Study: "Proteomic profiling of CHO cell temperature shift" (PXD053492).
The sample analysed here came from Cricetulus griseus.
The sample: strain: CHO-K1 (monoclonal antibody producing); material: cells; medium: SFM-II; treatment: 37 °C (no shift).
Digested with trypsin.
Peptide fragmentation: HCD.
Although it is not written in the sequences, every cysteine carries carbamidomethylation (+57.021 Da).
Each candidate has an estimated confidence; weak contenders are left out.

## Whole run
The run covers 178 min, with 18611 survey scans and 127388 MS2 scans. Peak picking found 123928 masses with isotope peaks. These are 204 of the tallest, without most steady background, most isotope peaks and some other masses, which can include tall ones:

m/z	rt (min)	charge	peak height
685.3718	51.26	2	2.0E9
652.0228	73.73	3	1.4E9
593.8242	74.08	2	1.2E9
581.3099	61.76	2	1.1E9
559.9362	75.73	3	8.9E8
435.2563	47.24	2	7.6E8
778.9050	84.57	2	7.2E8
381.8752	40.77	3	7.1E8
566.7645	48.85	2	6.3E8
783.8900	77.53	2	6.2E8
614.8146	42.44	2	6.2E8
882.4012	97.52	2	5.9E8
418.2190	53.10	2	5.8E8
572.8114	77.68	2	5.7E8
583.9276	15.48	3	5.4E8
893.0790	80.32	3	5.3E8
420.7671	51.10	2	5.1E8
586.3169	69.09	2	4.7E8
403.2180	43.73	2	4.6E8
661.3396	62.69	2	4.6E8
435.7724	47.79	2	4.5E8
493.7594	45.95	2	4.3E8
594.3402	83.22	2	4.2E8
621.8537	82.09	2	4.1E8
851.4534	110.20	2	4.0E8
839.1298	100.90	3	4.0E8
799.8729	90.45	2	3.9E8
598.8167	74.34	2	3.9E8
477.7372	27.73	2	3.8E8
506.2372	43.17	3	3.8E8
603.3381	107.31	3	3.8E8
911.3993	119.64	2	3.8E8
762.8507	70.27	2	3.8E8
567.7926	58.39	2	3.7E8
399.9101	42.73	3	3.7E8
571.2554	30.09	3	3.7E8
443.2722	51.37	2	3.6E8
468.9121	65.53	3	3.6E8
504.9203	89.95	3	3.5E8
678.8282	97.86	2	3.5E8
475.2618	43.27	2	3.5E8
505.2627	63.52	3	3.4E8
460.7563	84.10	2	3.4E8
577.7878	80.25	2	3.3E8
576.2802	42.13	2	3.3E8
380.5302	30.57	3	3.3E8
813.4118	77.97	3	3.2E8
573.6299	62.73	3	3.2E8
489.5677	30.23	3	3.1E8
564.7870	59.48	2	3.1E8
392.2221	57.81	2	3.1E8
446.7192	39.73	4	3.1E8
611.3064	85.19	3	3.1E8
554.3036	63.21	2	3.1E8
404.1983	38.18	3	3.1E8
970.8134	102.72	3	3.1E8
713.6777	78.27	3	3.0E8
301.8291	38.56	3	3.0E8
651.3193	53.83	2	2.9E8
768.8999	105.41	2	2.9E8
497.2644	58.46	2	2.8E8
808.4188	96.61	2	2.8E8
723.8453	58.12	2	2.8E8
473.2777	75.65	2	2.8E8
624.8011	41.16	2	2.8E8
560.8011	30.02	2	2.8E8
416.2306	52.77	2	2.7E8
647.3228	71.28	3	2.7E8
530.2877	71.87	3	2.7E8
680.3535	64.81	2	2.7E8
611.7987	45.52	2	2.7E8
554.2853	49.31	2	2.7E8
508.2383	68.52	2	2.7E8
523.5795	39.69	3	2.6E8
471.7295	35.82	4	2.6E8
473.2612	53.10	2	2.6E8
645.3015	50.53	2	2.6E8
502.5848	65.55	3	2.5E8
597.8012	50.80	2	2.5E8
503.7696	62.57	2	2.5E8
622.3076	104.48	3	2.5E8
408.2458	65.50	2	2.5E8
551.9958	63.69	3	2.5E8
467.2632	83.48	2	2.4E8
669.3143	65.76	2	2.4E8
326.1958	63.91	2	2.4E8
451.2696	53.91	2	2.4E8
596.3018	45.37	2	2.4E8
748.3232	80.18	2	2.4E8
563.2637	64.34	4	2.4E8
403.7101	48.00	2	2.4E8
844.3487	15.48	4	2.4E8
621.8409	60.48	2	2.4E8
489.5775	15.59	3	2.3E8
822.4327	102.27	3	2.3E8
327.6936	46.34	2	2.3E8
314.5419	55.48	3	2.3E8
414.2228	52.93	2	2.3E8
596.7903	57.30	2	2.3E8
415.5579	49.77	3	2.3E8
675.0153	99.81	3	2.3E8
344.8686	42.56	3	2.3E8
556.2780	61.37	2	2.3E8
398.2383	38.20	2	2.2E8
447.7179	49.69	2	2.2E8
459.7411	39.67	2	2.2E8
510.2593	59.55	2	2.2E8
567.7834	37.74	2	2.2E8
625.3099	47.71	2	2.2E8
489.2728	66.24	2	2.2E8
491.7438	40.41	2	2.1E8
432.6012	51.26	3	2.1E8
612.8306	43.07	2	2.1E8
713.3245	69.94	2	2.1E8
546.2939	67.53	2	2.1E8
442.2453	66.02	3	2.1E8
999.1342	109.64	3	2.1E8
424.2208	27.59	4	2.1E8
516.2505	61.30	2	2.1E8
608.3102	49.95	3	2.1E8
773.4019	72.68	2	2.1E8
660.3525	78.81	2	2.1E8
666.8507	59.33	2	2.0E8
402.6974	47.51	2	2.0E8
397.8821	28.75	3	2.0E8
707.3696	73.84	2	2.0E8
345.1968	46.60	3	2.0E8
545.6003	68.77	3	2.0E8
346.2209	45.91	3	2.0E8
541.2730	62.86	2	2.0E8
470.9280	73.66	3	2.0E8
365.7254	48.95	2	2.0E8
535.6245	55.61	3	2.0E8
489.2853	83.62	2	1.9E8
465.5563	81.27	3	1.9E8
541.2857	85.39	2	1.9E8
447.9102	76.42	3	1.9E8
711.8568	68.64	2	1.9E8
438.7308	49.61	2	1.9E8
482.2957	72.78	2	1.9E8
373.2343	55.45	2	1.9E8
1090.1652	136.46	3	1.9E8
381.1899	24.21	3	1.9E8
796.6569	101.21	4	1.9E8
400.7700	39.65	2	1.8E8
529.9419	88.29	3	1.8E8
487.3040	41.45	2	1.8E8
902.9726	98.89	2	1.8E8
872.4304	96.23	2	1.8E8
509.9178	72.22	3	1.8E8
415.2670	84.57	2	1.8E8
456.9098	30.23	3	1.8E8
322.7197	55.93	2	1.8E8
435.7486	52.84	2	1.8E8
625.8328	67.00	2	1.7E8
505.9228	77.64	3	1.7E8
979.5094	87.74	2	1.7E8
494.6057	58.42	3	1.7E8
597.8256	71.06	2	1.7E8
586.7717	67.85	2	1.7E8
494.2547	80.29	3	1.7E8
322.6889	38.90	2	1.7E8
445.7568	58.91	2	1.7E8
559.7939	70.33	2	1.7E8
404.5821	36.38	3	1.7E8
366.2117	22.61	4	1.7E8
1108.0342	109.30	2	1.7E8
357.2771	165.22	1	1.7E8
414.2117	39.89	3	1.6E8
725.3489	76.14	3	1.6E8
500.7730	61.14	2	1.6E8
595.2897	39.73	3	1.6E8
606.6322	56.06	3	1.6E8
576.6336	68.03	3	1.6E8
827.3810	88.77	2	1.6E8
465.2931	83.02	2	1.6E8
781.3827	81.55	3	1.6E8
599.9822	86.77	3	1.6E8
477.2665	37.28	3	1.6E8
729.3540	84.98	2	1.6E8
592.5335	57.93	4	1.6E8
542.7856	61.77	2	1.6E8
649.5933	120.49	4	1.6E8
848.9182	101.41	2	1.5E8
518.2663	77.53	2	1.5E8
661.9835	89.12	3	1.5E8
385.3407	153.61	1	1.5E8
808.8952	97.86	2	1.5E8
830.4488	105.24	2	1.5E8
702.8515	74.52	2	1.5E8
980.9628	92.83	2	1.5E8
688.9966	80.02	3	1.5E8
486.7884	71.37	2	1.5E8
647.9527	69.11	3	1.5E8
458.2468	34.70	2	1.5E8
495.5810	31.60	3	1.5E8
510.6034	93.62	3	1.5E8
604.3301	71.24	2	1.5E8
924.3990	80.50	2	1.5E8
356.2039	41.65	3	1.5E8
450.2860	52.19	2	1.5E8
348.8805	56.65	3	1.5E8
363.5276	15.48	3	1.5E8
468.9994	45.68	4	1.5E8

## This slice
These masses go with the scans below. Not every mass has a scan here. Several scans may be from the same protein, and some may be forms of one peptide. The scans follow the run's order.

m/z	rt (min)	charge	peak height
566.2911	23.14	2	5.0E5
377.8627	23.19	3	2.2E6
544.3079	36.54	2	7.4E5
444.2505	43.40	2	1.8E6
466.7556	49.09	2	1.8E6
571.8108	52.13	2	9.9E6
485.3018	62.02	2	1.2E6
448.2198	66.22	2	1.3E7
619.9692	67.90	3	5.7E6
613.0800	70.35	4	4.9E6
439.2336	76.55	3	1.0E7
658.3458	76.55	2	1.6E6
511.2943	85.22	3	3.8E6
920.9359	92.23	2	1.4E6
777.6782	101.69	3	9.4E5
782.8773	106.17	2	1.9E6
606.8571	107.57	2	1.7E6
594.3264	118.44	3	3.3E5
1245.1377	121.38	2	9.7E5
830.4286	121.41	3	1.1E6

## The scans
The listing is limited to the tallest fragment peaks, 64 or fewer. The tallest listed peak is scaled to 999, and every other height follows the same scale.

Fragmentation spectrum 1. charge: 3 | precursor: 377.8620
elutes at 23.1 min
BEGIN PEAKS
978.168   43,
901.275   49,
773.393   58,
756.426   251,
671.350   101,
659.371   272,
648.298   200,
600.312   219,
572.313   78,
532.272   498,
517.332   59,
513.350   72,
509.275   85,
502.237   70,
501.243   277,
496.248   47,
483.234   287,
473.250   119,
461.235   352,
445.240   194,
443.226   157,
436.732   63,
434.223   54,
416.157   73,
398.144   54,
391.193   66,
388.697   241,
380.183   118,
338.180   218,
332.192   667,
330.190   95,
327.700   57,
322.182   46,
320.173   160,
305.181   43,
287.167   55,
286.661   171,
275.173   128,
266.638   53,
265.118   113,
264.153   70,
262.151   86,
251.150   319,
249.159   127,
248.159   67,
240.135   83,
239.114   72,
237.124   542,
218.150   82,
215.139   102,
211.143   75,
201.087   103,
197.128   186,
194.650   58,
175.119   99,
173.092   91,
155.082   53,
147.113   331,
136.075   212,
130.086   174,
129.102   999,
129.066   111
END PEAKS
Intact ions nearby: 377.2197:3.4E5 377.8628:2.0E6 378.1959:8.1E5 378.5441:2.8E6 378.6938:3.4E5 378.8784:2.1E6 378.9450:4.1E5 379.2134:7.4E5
Candidates, best first:
1) LHSYVAEGGAK, probability 99%
Protein: Aldehyde dehydrogenase family 16 member A1 (Aldh16a1, G3I000)
Identified fragments: 129.066 GA internal; 129.102 y1-H2O; 130.086 y1-NH3; 136.075 Imm-Y; 147.113 y1; 173.092 AE-CO internal; 201.087 AE internal; 218.150 y2; 251.150 b2; 266.638 y6(2+); 275.173 y3; 320.173 b3-H2O; 332.192 y4; 338.180 b3; 388.697 y8-H2O(2+); 443.226 y5-H2O; 461.235 y5; 473.250 a4; 483.234 b4-H2O; 501.243 b4; 532.272 y6; 600.312 b5; 671.350 b6

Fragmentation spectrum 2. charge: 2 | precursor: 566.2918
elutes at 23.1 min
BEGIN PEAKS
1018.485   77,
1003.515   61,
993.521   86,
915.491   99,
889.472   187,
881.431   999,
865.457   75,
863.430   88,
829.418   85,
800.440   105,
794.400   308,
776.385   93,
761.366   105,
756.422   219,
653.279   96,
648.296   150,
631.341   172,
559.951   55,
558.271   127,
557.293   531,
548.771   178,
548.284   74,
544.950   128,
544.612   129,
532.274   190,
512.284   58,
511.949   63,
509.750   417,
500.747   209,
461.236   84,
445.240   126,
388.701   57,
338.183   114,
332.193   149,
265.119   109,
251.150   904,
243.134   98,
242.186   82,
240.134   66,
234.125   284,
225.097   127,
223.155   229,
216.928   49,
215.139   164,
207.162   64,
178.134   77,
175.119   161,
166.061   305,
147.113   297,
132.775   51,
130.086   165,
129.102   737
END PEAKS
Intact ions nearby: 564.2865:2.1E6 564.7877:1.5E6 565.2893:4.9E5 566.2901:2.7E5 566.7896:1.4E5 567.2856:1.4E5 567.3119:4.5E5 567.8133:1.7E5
The same neutral mass as scan 1, in a different charge state and at about the same time. The peaks in common include scan 1's b2, b3, y1, y4, y5 and y6.
Candidates, best first:
1) LHSYVAEGGAK, probability 99%
Protein: Aldehyde dehydrogenase family 16 member A1 (Aldh16a1, G3I000)
Identified fragments: 129.102 y1-H2O; 130.086 y1-NH3; 147.113 y1; 223.155 a2; 225.097 HS internal; 251.150 b2; 332.193 y4; 338.183 b3; 388.701 y8-H2O(2+); 461.236 y5; 500.747 y10-H2O(2+); 509.750 y10(2+); 532.274 y6; 557.293 precursor-H2O(2+); 631.341 y7; 776.385 y8-H2O; 794.400 y8; 863.430 y9-H2O; 881.431 y9; 1018.485 y10

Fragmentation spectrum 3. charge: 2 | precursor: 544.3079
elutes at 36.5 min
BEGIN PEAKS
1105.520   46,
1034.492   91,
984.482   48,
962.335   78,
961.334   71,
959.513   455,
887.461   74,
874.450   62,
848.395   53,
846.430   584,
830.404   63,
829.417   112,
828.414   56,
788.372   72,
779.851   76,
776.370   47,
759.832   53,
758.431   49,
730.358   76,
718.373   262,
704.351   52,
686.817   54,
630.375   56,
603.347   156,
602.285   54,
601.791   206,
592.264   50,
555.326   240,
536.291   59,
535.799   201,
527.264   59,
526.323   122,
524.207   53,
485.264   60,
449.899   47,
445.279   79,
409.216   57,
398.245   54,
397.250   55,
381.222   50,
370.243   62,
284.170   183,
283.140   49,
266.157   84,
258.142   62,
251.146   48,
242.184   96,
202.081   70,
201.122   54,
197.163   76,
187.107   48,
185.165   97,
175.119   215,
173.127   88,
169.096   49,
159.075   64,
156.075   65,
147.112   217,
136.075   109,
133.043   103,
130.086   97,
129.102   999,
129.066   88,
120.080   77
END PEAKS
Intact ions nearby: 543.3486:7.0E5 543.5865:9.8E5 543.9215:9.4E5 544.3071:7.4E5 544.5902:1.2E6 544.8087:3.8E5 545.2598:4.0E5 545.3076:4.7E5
Candidates, best first:
1) KLQDSVLER, probability 99%
Protein: Golgi phosphoprotein 3-like (Golph3l, G3H2X3)
Identified fragments: 175.119 y1; 242.184 b2; 370.243 b3; 485.264 b4; 535.799 precursor-NH3(2+); 603.347 y5; 718.373 y6; 828.414 y7-H2O; 846.430 y7; 959.513 y8

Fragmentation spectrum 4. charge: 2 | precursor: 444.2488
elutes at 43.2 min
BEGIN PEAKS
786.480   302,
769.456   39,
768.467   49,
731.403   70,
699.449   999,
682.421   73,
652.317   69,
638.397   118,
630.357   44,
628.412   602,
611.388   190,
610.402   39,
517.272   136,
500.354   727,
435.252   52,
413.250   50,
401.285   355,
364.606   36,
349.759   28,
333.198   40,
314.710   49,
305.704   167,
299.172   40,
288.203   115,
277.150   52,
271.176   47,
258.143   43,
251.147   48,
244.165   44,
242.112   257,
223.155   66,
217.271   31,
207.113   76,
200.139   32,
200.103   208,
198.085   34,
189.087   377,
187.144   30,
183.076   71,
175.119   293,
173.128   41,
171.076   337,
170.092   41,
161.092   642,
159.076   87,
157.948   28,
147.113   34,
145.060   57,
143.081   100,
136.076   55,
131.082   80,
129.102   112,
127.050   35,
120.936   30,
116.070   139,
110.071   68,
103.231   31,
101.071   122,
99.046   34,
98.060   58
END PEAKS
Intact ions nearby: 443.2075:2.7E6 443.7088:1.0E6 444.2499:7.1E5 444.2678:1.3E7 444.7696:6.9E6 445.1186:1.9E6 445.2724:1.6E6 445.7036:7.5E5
Candidates, best first:
1) KELNDIR, probability 55%
Protein: Serine/threonine-protein kinase OSR1 (Oxsr1, A0A8C2QJ34), if the peptide is right
Identified fragments: 175.119 y1; 258.143 b2; 271.176 y2-NH3; 288.203 y2; 517.272 y4; 630.357 y5
Likely interfering peptide: TSAQVLIR [z=2] - 189.087 b2; 401.285 y3; 500.354 y4; 628.412 y5; 699.449 y6; 786.480 y7

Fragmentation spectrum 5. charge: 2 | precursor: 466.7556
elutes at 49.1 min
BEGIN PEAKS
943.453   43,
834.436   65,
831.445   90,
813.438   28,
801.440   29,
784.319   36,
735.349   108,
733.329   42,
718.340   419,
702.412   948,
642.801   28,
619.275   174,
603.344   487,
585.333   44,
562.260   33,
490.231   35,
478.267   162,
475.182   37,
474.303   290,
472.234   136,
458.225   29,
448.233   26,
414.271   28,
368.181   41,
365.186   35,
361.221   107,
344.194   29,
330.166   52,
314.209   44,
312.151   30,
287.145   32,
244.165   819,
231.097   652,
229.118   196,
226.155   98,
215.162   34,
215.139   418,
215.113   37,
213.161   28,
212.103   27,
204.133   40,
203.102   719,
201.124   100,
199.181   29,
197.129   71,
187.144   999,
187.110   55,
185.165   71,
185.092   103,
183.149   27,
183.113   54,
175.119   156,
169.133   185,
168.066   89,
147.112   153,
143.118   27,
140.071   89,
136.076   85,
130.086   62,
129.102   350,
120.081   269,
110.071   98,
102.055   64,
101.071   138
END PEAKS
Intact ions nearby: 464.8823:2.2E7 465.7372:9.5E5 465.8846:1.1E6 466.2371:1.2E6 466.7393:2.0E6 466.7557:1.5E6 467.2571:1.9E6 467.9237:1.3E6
Candidates, best first:
1) TEVELSVR, probability 99%
Protein: Aldehyde dehydrogenase family 16 member A1 (Aldh16a1, G3I000)
Identified fragments: 102.055 Imm-E; 175.119 y1; 203.102 a2; 231.097 b2; 312.151 b3-H2O; 330.166 b3; 344.194 y3-NH3; 361.221 y3; 474.303 y4; 585.333 y5-H2O; 603.344 y5; 702.412 y6; 813.438 y7-H2O; 831.445 y7
Likely interfering peptide: TLVEMDPK [z=2] - 147.112 y1; 215.139 b2; 244.165 y2; 314.209 b3; 490.231 y4; 619.275 y5; 718.340 y6

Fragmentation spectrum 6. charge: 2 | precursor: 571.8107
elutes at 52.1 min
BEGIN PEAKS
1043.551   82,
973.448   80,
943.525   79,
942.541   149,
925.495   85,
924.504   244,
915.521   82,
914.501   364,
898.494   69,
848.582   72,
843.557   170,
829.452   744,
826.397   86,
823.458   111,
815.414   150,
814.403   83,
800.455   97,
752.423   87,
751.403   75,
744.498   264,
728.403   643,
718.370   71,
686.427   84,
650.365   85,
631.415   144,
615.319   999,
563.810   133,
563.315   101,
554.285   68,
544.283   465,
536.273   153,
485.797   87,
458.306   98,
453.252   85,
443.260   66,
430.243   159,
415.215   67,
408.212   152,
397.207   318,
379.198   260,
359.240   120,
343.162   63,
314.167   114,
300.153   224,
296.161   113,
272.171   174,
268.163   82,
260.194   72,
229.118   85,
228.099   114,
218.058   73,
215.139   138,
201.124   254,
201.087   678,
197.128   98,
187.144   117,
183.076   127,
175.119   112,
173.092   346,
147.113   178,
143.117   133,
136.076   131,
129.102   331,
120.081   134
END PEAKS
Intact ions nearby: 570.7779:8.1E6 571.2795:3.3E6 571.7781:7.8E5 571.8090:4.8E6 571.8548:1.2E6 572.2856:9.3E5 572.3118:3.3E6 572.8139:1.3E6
Candidates, best first:
1) EALTLANGTPR, probability 99%
Protein: Aldehyde dehydrogenase family 16 member A1 (Aldh16a1, G3I000)
Identified fragments: 173.092 a2; 175.119 y1; 183.076 b2-H2O; 187.144 LT-CO internal; 197.128 LT-H2O internal; 201.087 b2; 215.139 LT internal; 272.171 y2; 296.161 b3-H2O; 314.167 b3; 397.207 b4-H2O; 415.215 b4; 430.243 y4; 544.283 y5; 615.319 y6; 728.403 y7; 829.452 y8; 942.541 y9

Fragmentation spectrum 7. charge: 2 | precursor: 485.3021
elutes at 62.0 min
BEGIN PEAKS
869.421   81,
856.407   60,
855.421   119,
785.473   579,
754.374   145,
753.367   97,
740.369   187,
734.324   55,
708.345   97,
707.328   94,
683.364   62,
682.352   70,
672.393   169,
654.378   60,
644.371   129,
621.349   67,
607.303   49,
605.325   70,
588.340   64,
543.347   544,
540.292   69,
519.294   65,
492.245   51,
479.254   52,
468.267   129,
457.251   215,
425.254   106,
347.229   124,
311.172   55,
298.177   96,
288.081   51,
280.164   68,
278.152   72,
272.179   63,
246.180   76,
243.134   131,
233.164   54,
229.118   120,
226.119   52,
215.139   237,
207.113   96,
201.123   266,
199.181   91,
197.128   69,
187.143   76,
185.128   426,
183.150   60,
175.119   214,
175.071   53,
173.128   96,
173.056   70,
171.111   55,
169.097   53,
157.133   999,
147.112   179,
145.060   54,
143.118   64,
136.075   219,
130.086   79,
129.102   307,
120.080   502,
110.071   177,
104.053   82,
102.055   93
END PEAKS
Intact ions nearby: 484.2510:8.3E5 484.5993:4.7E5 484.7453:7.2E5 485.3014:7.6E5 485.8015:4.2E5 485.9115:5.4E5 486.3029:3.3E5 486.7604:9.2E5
Candidates, best first:
1) AILEPVTVK, probability 99%
Protein: Proto-oncogene c-Rel isoform X1 (Rel, A0A9J7F0S0)
Identified fragments: 102.055 Imm-E; 129.102 y1-H2O; 130.086 y1-NH3; 147.112 y1; 157.133 a2; 185.128 b2; 215.139 y4-NH3(2+); 246.180 y2; 272.179 y5(2+); 280.164 PVT-H2O internal; 298.177 PVT internal; 347.229 y3; 543.347 y5; 654.378 y6-H2O; 672.393 y6; 785.473 y7

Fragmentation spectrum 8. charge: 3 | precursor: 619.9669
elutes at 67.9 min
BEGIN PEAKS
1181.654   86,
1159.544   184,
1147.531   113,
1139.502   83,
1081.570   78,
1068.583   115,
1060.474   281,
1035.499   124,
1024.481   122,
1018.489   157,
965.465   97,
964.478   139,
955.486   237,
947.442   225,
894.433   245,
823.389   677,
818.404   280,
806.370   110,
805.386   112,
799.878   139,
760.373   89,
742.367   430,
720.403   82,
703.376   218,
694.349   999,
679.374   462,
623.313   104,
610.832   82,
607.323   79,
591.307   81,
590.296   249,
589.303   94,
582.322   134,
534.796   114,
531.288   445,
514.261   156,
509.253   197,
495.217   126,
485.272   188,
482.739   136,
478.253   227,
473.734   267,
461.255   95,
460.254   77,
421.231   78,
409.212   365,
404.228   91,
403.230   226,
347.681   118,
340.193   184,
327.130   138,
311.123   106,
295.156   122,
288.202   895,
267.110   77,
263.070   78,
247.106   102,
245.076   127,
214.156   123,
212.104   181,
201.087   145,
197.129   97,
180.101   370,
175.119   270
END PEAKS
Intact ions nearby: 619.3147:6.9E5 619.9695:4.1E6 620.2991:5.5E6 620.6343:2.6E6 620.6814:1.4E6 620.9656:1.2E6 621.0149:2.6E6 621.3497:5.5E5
Candidates, best first:
1) QLVHELDEAEYQDIR, probability 99%
Protein: Proteasome activator complex subunit 1 (Psme1, A0A3L7GR72)
Identified fragments: 175.119 y1; 201.087 EA internal; 214.156 a2; 245.076 DE internal; 267.110 HE internal; 288.202 y2; 295.156 b5-H2O(2+); 347.681 y5(2+); 403.230 y3; 409.212 b7-H2O(2+); 461.255 b4-NH3; 473.734 b8-H2O(2+); 482.739 b8(2+); 495.217 HELD internal; 509.253 b9-H2O(2+); 514.261 y4-NH3; 531.288 y4; 589.303 b5-H2O; 590.296 b5-NH3; 607.323 b5; 694.349 y5; 703.376 b6-NH3; 720.403 b6; 799.878 y13-H2O(2+); 805.386 y6-H2O; 806.370 y6-NH3; 818.404 b7-NH3; 823.389 y6; 894.433 y7; 947.442 b8-NH3; 964.478 b8; 1018.489 b9-NH3; 1035.499 b9; 1147.531 b10-NH3
Likely interfering peptide: IM(+15.99)DPNIVGNEHYDVAR [z=3] - 460.254 y4; 623.313 y5; 760.373 y6; 1060.474 y9; 1159.544 y10

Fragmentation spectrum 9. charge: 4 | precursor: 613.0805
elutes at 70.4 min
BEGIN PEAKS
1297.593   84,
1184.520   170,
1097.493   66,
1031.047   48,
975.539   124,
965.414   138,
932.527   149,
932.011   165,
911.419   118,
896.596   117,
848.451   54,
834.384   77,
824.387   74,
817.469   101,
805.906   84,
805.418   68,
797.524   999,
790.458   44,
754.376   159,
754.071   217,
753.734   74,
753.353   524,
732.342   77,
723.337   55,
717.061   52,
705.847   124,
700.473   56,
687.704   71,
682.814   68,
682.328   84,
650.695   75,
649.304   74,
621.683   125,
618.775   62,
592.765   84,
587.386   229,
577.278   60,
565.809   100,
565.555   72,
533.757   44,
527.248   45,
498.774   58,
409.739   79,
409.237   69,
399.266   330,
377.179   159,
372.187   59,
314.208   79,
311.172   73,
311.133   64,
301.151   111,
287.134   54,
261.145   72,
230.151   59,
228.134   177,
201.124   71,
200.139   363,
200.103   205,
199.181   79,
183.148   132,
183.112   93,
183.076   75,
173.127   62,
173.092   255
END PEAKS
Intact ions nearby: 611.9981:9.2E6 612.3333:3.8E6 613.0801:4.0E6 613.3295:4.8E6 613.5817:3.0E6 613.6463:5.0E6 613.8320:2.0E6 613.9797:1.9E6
Candidates, best first:
1) TAQAQSPADHSTETKVPISLVLR, probability 90%
Protein: Serine/threonine-protein kinase OSR1 (Oxsr1, A0A8C2QJ34)
Identified fragments: 173.092 b2; 287.134 AQS internal; 301.151 b3; 314.208 ISL internal; 372.187 b4; 399.266 y7(2+); 587.386 y5; 621.683 y17(3+); 650.695 y18(3+); 700.473 y6; 717.061 y20(3+); 790.458 y14(2+); 797.524 y7; 896.596 y8; 932.011 y17(2+); 975.539 y18(2+); 1031.047 y19-NH3(2+)
Likely interfering peptide: NLTVILSDASAPGEGEHK [z=3] - 228.134 b2; 753.353 y7; 824.387 y8; 911.419 y9; 1097.493 y11; 1184.520 y12

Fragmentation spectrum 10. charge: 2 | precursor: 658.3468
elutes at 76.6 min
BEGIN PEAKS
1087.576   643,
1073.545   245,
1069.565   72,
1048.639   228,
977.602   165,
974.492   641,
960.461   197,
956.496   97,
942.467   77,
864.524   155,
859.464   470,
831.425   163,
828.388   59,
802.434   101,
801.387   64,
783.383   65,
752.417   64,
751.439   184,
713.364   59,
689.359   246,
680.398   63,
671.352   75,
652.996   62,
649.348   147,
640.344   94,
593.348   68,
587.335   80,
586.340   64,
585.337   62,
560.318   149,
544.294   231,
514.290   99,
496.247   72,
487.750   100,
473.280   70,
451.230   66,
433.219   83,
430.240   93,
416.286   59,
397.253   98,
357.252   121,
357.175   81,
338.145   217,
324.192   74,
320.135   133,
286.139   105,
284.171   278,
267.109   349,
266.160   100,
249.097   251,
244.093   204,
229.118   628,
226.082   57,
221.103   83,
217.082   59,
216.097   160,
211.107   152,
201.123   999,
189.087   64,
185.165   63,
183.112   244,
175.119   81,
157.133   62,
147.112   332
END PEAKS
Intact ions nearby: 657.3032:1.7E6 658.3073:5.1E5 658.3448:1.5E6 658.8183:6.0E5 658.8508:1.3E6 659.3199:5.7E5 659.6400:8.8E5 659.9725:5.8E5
Candidates, best first:
1) EVLDGLEYLHK, probability 99%
Protein: Serine/threonine-protein kinase OSR1 (Oxsr1, A0A8C2QJ34)
Identified fragments: 147.112 y1; 201.123 a2; 211.107 b2-H2O; 229.118 b2; 266.160 y2-H2O; 284.171 y2; 286.139 LDG internal; 324.192 b3-H2O; 397.253 y3; 430.240 y7(2+); 487.750 y8(2+); 544.294 y9(2+); 560.318 y4; 671.352 y5-H2O; 689.359 y5; 859.464 y7; 974.492 y8; 1069.565 y9-H2O; 1087.576 y9
Likely interfering peptide: EHALLAYTLGVK [z=2] - 267.109 b2; 338.145 b3; 416.286 y4; 451.230 b4; 680.398 y6; 977.602 y9; 1048.639 y10

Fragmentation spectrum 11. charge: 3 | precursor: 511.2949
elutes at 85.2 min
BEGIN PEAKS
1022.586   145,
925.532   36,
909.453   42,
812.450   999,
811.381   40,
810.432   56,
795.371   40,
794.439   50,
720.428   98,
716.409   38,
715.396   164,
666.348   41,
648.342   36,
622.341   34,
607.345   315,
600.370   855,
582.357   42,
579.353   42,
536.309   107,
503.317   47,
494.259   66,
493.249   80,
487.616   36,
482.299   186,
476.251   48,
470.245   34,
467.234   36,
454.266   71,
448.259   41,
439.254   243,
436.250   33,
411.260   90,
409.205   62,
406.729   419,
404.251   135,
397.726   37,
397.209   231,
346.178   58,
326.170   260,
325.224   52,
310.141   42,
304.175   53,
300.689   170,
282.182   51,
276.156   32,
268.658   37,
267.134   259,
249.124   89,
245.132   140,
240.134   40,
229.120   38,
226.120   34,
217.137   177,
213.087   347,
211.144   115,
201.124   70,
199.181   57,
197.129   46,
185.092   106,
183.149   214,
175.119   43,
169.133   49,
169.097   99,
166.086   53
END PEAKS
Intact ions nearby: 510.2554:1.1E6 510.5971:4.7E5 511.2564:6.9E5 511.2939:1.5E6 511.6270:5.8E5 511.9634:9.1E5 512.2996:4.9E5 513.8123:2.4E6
Candidates, best first:
1) APLDIPIPDPVKEK, probability 99%
Protein: Proteasome activator complex subunit 1 (Psme1, A0A3L7GR72)
Identified fragments: 169.097 b2; 169.133 PV-CO internal; 183.149 PL-CO internal; 185.092 PD-CO internal; 197.129 PV internal; 201.124 LD-CO internal; 211.144 PL internal; 213.087 PD internal; 229.120 LD internal; 276.156 y2; 282.182 b3; 300.689 y5(2+); 310.141 PDP internal; 325.224 PVK internal; 326.170 PLD internal; 397.209 b4; 397.726 y7-H2O(2+); 404.251 y3; 406.729 y7(2+); 409.205 PDPV internal; 439.254 PLDI internal; 454.266 y8-H2O(2+); 487.616 y13(3+); 503.317 y4; 536.309 PLDIP internal; 579.353 a6; 582.357 y5-H2O; 600.370 y5; 607.345 b6; 666.348 PDPVKE internal; 715.396 y6; 720.428 b7; 794.439 y7-H2O; 812.450 y7; 925.532 y8; 1022.586 y9

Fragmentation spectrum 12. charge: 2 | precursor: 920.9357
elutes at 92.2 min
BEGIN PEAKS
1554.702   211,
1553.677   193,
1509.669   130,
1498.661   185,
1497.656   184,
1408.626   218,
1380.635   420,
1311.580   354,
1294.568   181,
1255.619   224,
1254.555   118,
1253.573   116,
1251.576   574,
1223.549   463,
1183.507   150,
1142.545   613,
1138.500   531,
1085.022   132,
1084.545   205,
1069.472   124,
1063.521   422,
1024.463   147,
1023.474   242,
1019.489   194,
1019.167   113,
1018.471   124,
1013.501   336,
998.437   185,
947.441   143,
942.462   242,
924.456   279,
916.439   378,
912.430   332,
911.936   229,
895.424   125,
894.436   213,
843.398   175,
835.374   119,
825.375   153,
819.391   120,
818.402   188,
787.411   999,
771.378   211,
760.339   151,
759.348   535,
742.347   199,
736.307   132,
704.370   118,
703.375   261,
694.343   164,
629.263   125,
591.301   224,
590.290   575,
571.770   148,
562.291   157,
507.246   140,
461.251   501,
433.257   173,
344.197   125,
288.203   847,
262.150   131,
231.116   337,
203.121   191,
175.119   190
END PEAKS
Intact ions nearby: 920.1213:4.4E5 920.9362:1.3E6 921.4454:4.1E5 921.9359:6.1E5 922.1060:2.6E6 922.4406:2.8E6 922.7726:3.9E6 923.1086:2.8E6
Relative to scan 8, the neutral mass is about 17.02 Da lighter. Shared peaks include scan 8's y1, y2, y5 and y7. Moved by the same mass: that scan's b5 to 590.290, b6 to 703.375, b8 to 947.441, b9 to 1018.471.
Candidates, best first:
1) (-17.03)-QLVHELDEAEYQDIR, probability 99%
Protein: Proteasome activator complex subunit 1 (Psme1, A0A3L7GR72)
Identified fragments: 175.119 y1; 288.203 y2; 433.257 a4; 461.251 b4; 590.290 b5; 694.343 y5; 703.375 b6; 759.348 y12(2+); 818.402 b7; 825.375 b14-NH3(2+); 894.436 y7; 911.936 precursor-H2O(2+); 912.430 precursor-NH3(2+); 947.441 b8; 1018.471 b9; 1023.474 y8; 1138.500 y9; 1251.576 y10; 1380.635 y11; 1553.677 b13

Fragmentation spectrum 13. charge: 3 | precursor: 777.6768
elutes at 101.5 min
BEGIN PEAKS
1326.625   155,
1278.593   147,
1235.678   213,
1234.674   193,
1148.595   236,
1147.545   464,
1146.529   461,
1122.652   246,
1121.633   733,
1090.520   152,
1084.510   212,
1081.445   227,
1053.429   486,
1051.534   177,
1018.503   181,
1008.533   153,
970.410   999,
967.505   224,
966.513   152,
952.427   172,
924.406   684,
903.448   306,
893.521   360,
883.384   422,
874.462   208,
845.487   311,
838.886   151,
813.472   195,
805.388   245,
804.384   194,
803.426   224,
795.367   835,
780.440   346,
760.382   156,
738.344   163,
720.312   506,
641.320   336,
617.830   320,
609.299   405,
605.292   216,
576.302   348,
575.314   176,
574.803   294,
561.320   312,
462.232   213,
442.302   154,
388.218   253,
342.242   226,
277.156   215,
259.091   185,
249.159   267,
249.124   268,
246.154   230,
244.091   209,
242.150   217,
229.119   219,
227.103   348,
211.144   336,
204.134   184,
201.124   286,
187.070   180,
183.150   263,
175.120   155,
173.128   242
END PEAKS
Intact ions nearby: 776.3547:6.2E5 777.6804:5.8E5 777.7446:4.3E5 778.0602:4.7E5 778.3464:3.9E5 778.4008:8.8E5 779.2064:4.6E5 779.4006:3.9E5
Candidates, best first: no confident match
A peptide near this m/z would explain some peaks: IYPHGLVLLDLQSYDSDAQGK [z=3] - 204.134 y2; 277.156 b2; 605.292 y6; 720.312 y7; 780.440 b7; 883.384 y8; 893.521 b8; 970.410 y9; 1121.633 b10

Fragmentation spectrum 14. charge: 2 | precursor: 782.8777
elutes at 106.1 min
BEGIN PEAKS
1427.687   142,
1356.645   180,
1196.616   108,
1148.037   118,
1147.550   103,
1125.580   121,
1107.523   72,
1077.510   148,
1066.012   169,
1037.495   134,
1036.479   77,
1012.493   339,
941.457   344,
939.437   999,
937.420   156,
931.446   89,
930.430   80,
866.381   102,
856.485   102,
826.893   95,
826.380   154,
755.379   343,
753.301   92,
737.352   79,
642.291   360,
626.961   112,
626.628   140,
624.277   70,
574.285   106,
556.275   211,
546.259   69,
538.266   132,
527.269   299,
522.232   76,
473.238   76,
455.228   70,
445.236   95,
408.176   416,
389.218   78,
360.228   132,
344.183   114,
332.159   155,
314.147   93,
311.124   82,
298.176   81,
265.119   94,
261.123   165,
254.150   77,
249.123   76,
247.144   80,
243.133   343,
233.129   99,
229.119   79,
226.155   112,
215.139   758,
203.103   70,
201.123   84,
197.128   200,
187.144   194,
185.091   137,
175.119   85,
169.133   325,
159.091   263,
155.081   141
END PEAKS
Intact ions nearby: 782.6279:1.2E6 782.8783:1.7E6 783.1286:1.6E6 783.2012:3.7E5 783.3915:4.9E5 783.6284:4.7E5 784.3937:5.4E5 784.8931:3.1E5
Candidates, best first:
1) HACALAWLDTHNR, probability 99%
Protein: Aldehyde dehydrogenase family 16 member A1 (Aldh16a1, G3I000)
Identified fragments: 159.091 Imm-W; 175.119 y1; 527.269 y4; 642.291 y5; 755.379 y6; 941.457 y7; 1012.493 y8; 1125.580 y9; 1196.616 y10; 1356.645 y11; 1427.687 y12

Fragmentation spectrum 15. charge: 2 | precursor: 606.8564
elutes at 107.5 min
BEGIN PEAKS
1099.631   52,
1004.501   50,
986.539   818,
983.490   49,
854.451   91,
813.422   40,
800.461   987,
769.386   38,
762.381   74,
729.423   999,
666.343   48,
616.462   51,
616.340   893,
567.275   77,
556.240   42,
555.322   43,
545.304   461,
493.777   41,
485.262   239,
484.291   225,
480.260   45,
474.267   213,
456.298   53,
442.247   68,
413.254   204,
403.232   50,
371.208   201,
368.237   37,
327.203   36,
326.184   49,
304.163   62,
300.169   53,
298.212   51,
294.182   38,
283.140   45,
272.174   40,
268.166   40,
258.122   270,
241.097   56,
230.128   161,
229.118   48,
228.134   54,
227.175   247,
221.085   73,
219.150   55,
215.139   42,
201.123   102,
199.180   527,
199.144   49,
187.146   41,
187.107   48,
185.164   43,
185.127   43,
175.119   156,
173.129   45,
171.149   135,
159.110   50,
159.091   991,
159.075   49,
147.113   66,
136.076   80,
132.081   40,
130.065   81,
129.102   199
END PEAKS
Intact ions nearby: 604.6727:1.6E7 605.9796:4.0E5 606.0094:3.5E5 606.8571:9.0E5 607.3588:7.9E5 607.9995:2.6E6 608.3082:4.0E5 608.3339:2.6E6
Candidates, best first:
1) LLWALAAAVER, probability 99%
Protein: Aldehyde dehydrogenase family 16 member A1 (Aldh16a1, G3I000)
Identified fragments: 159.091 Imm-W; 175.119 y1; 185.127 AL internal; 199.180 a2; 201.123 VE-CO internal; 227.175 b2; 229.118 VE internal; 230.128 WA-CO internal; 258.122 WA internal; 272.174 LW-CO internal; 300.169 LW internal; 304.163 y2; 327.203 ALAA internal; 371.208 LWA internal; 403.232 y3; 413.254 b3; 442.247 WALA internal; 456.298 a4; 474.267 y4; 484.291 b4; 485.262 y9-NH3(2+); 493.777 y9(2+); 545.304 y5; 616.340 y6; 729.423 y7; 800.461 y8; 986.539 y9; 1099.631 y10

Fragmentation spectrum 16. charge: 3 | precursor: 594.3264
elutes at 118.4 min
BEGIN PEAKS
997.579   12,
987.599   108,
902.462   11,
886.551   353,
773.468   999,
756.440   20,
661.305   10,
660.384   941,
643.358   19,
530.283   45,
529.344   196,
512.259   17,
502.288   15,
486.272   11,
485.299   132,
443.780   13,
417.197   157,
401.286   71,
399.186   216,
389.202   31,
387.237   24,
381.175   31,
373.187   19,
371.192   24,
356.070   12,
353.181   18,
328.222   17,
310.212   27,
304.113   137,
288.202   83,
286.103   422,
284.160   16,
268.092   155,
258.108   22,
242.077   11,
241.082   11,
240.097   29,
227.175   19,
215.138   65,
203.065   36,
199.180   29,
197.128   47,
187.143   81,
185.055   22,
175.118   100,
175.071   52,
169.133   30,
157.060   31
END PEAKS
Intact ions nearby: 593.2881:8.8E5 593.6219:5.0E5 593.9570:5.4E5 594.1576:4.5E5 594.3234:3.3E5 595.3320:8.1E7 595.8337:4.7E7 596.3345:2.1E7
Candidates, best first:
1) HQQLLWTLESLVTGR, probability 45%
Protein: Aldehyde dehydrogenase family 16 member A1 (Aldh16a1, G3I000), if the peptide is right
Identified fragments: 175.118 y1

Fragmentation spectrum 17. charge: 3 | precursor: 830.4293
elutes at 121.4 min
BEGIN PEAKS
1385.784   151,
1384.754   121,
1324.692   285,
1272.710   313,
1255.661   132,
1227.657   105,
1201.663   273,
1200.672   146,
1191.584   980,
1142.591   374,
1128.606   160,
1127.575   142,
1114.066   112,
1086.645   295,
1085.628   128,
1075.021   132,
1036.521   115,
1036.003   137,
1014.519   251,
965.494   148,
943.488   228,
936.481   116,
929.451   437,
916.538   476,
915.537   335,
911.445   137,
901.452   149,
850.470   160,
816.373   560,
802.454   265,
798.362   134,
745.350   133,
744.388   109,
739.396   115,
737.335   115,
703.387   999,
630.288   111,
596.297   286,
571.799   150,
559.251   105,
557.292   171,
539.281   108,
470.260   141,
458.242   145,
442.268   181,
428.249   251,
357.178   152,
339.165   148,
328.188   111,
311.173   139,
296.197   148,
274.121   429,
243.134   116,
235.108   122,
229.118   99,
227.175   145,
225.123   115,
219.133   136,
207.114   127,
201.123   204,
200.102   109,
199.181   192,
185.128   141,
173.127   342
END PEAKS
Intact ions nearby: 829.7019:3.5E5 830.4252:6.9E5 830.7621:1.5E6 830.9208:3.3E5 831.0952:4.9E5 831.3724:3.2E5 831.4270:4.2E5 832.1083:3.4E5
Candidates, best first:
1) LASGVEGSDIPDDGKLIGFAQLSIS, probability 90%
Protein: Serine/threonine-protein kinase OSR1 (Oxsr1, A0A8C2QJ34)
Identified fragments: 185.128 b2; 201.123 y2-H2O; 219.133 y2; 311.173 b4-H2O; 428.249 b5; 442.268 QLSI internal; 539.281 b6-H2O; 557.292 b6; 596.297 b7-H2O; 798.362 b9-H2O; 816.373 b9; 911.445 b10-H2O; 929.451 b10; 936.481 b19(2+); 1127.575 b23-NH3(2+)
Likely interfering peptide: LCLADGILVPGGFGIR [z=2] - 274.121 b2; 458.242 b4; 630.288 b6; 703.387 y7; 802.454 y8; 915.537 y9; 1200.672 y12

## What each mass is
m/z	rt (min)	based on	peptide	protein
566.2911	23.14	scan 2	LHSYVAEGGAK	Aldh16a1
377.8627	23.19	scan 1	LHSYVAEGGAK	Aldh16a1
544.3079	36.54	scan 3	KLQDSVLER	Golph3l
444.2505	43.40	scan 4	KELNDIR (uncertain)	Oxsr1, if the peptide is right
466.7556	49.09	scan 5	TEVELSVR	Aldh16a1
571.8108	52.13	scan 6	EALTLANGTPR	Aldh16a1
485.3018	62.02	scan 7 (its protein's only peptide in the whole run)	AILEPVTVK	Rel (rests on one peptide)
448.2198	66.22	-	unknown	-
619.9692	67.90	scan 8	QLVHELDEAEYQDIR	Psme1
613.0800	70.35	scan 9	TAQAQSPADHSTETKVPISLVLR	Oxsr1
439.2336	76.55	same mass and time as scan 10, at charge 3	EVLDGLEYLHK	Oxsr1
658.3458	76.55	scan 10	EVLDGLEYLHK	Oxsr1
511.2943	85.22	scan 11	APLDIPIPDPVKEK	Psme1
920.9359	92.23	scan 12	(-17.03)-QLVHELDEAEYQDIR	Psme1
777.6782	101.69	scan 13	unknown	-
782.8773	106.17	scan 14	HACALAWLDTHNR	Aldh16a1
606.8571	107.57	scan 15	LLWALAAAVER	Aldh16a1
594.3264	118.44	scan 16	HQQLLWTLESLVTGR (only a guess)	Aldh16a1, if the peptide is right
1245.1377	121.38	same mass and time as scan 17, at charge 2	LASGVEGSDIPDDGKLIGFAQLSIS	Oxsr1
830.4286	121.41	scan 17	LASGVEGSDIPDDGKLIGFAQLSIS	Oxsr1

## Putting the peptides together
- Scans 1, 2, 5, 6, 14 and 15: 5 peptides of Aldehyde dehydrogenase family 16 member A1 (Aldh16a1, G3I000). These scans cover residues 26-38, 414-424, 554-564, 591-601 and 622-629 of its 802 residues. Scan 16 may belong here too.
- Scans 8, 11 and 12: 2 peptides of Proteasome activator complex subunit 1 (Psme1, A0A3L7GR72). These scans cover residues 59-72 and 199-213 of its 249 residues.
- Scans 9, 10 and 17: 3 peptides of Serine/threonine-protein kinase OSR1 (Oxsr1, A0A8C2QJ34). These scans cover residues 129-139, 417-439 and 503-527 of its 527 residues. Scan 4 may belong here too.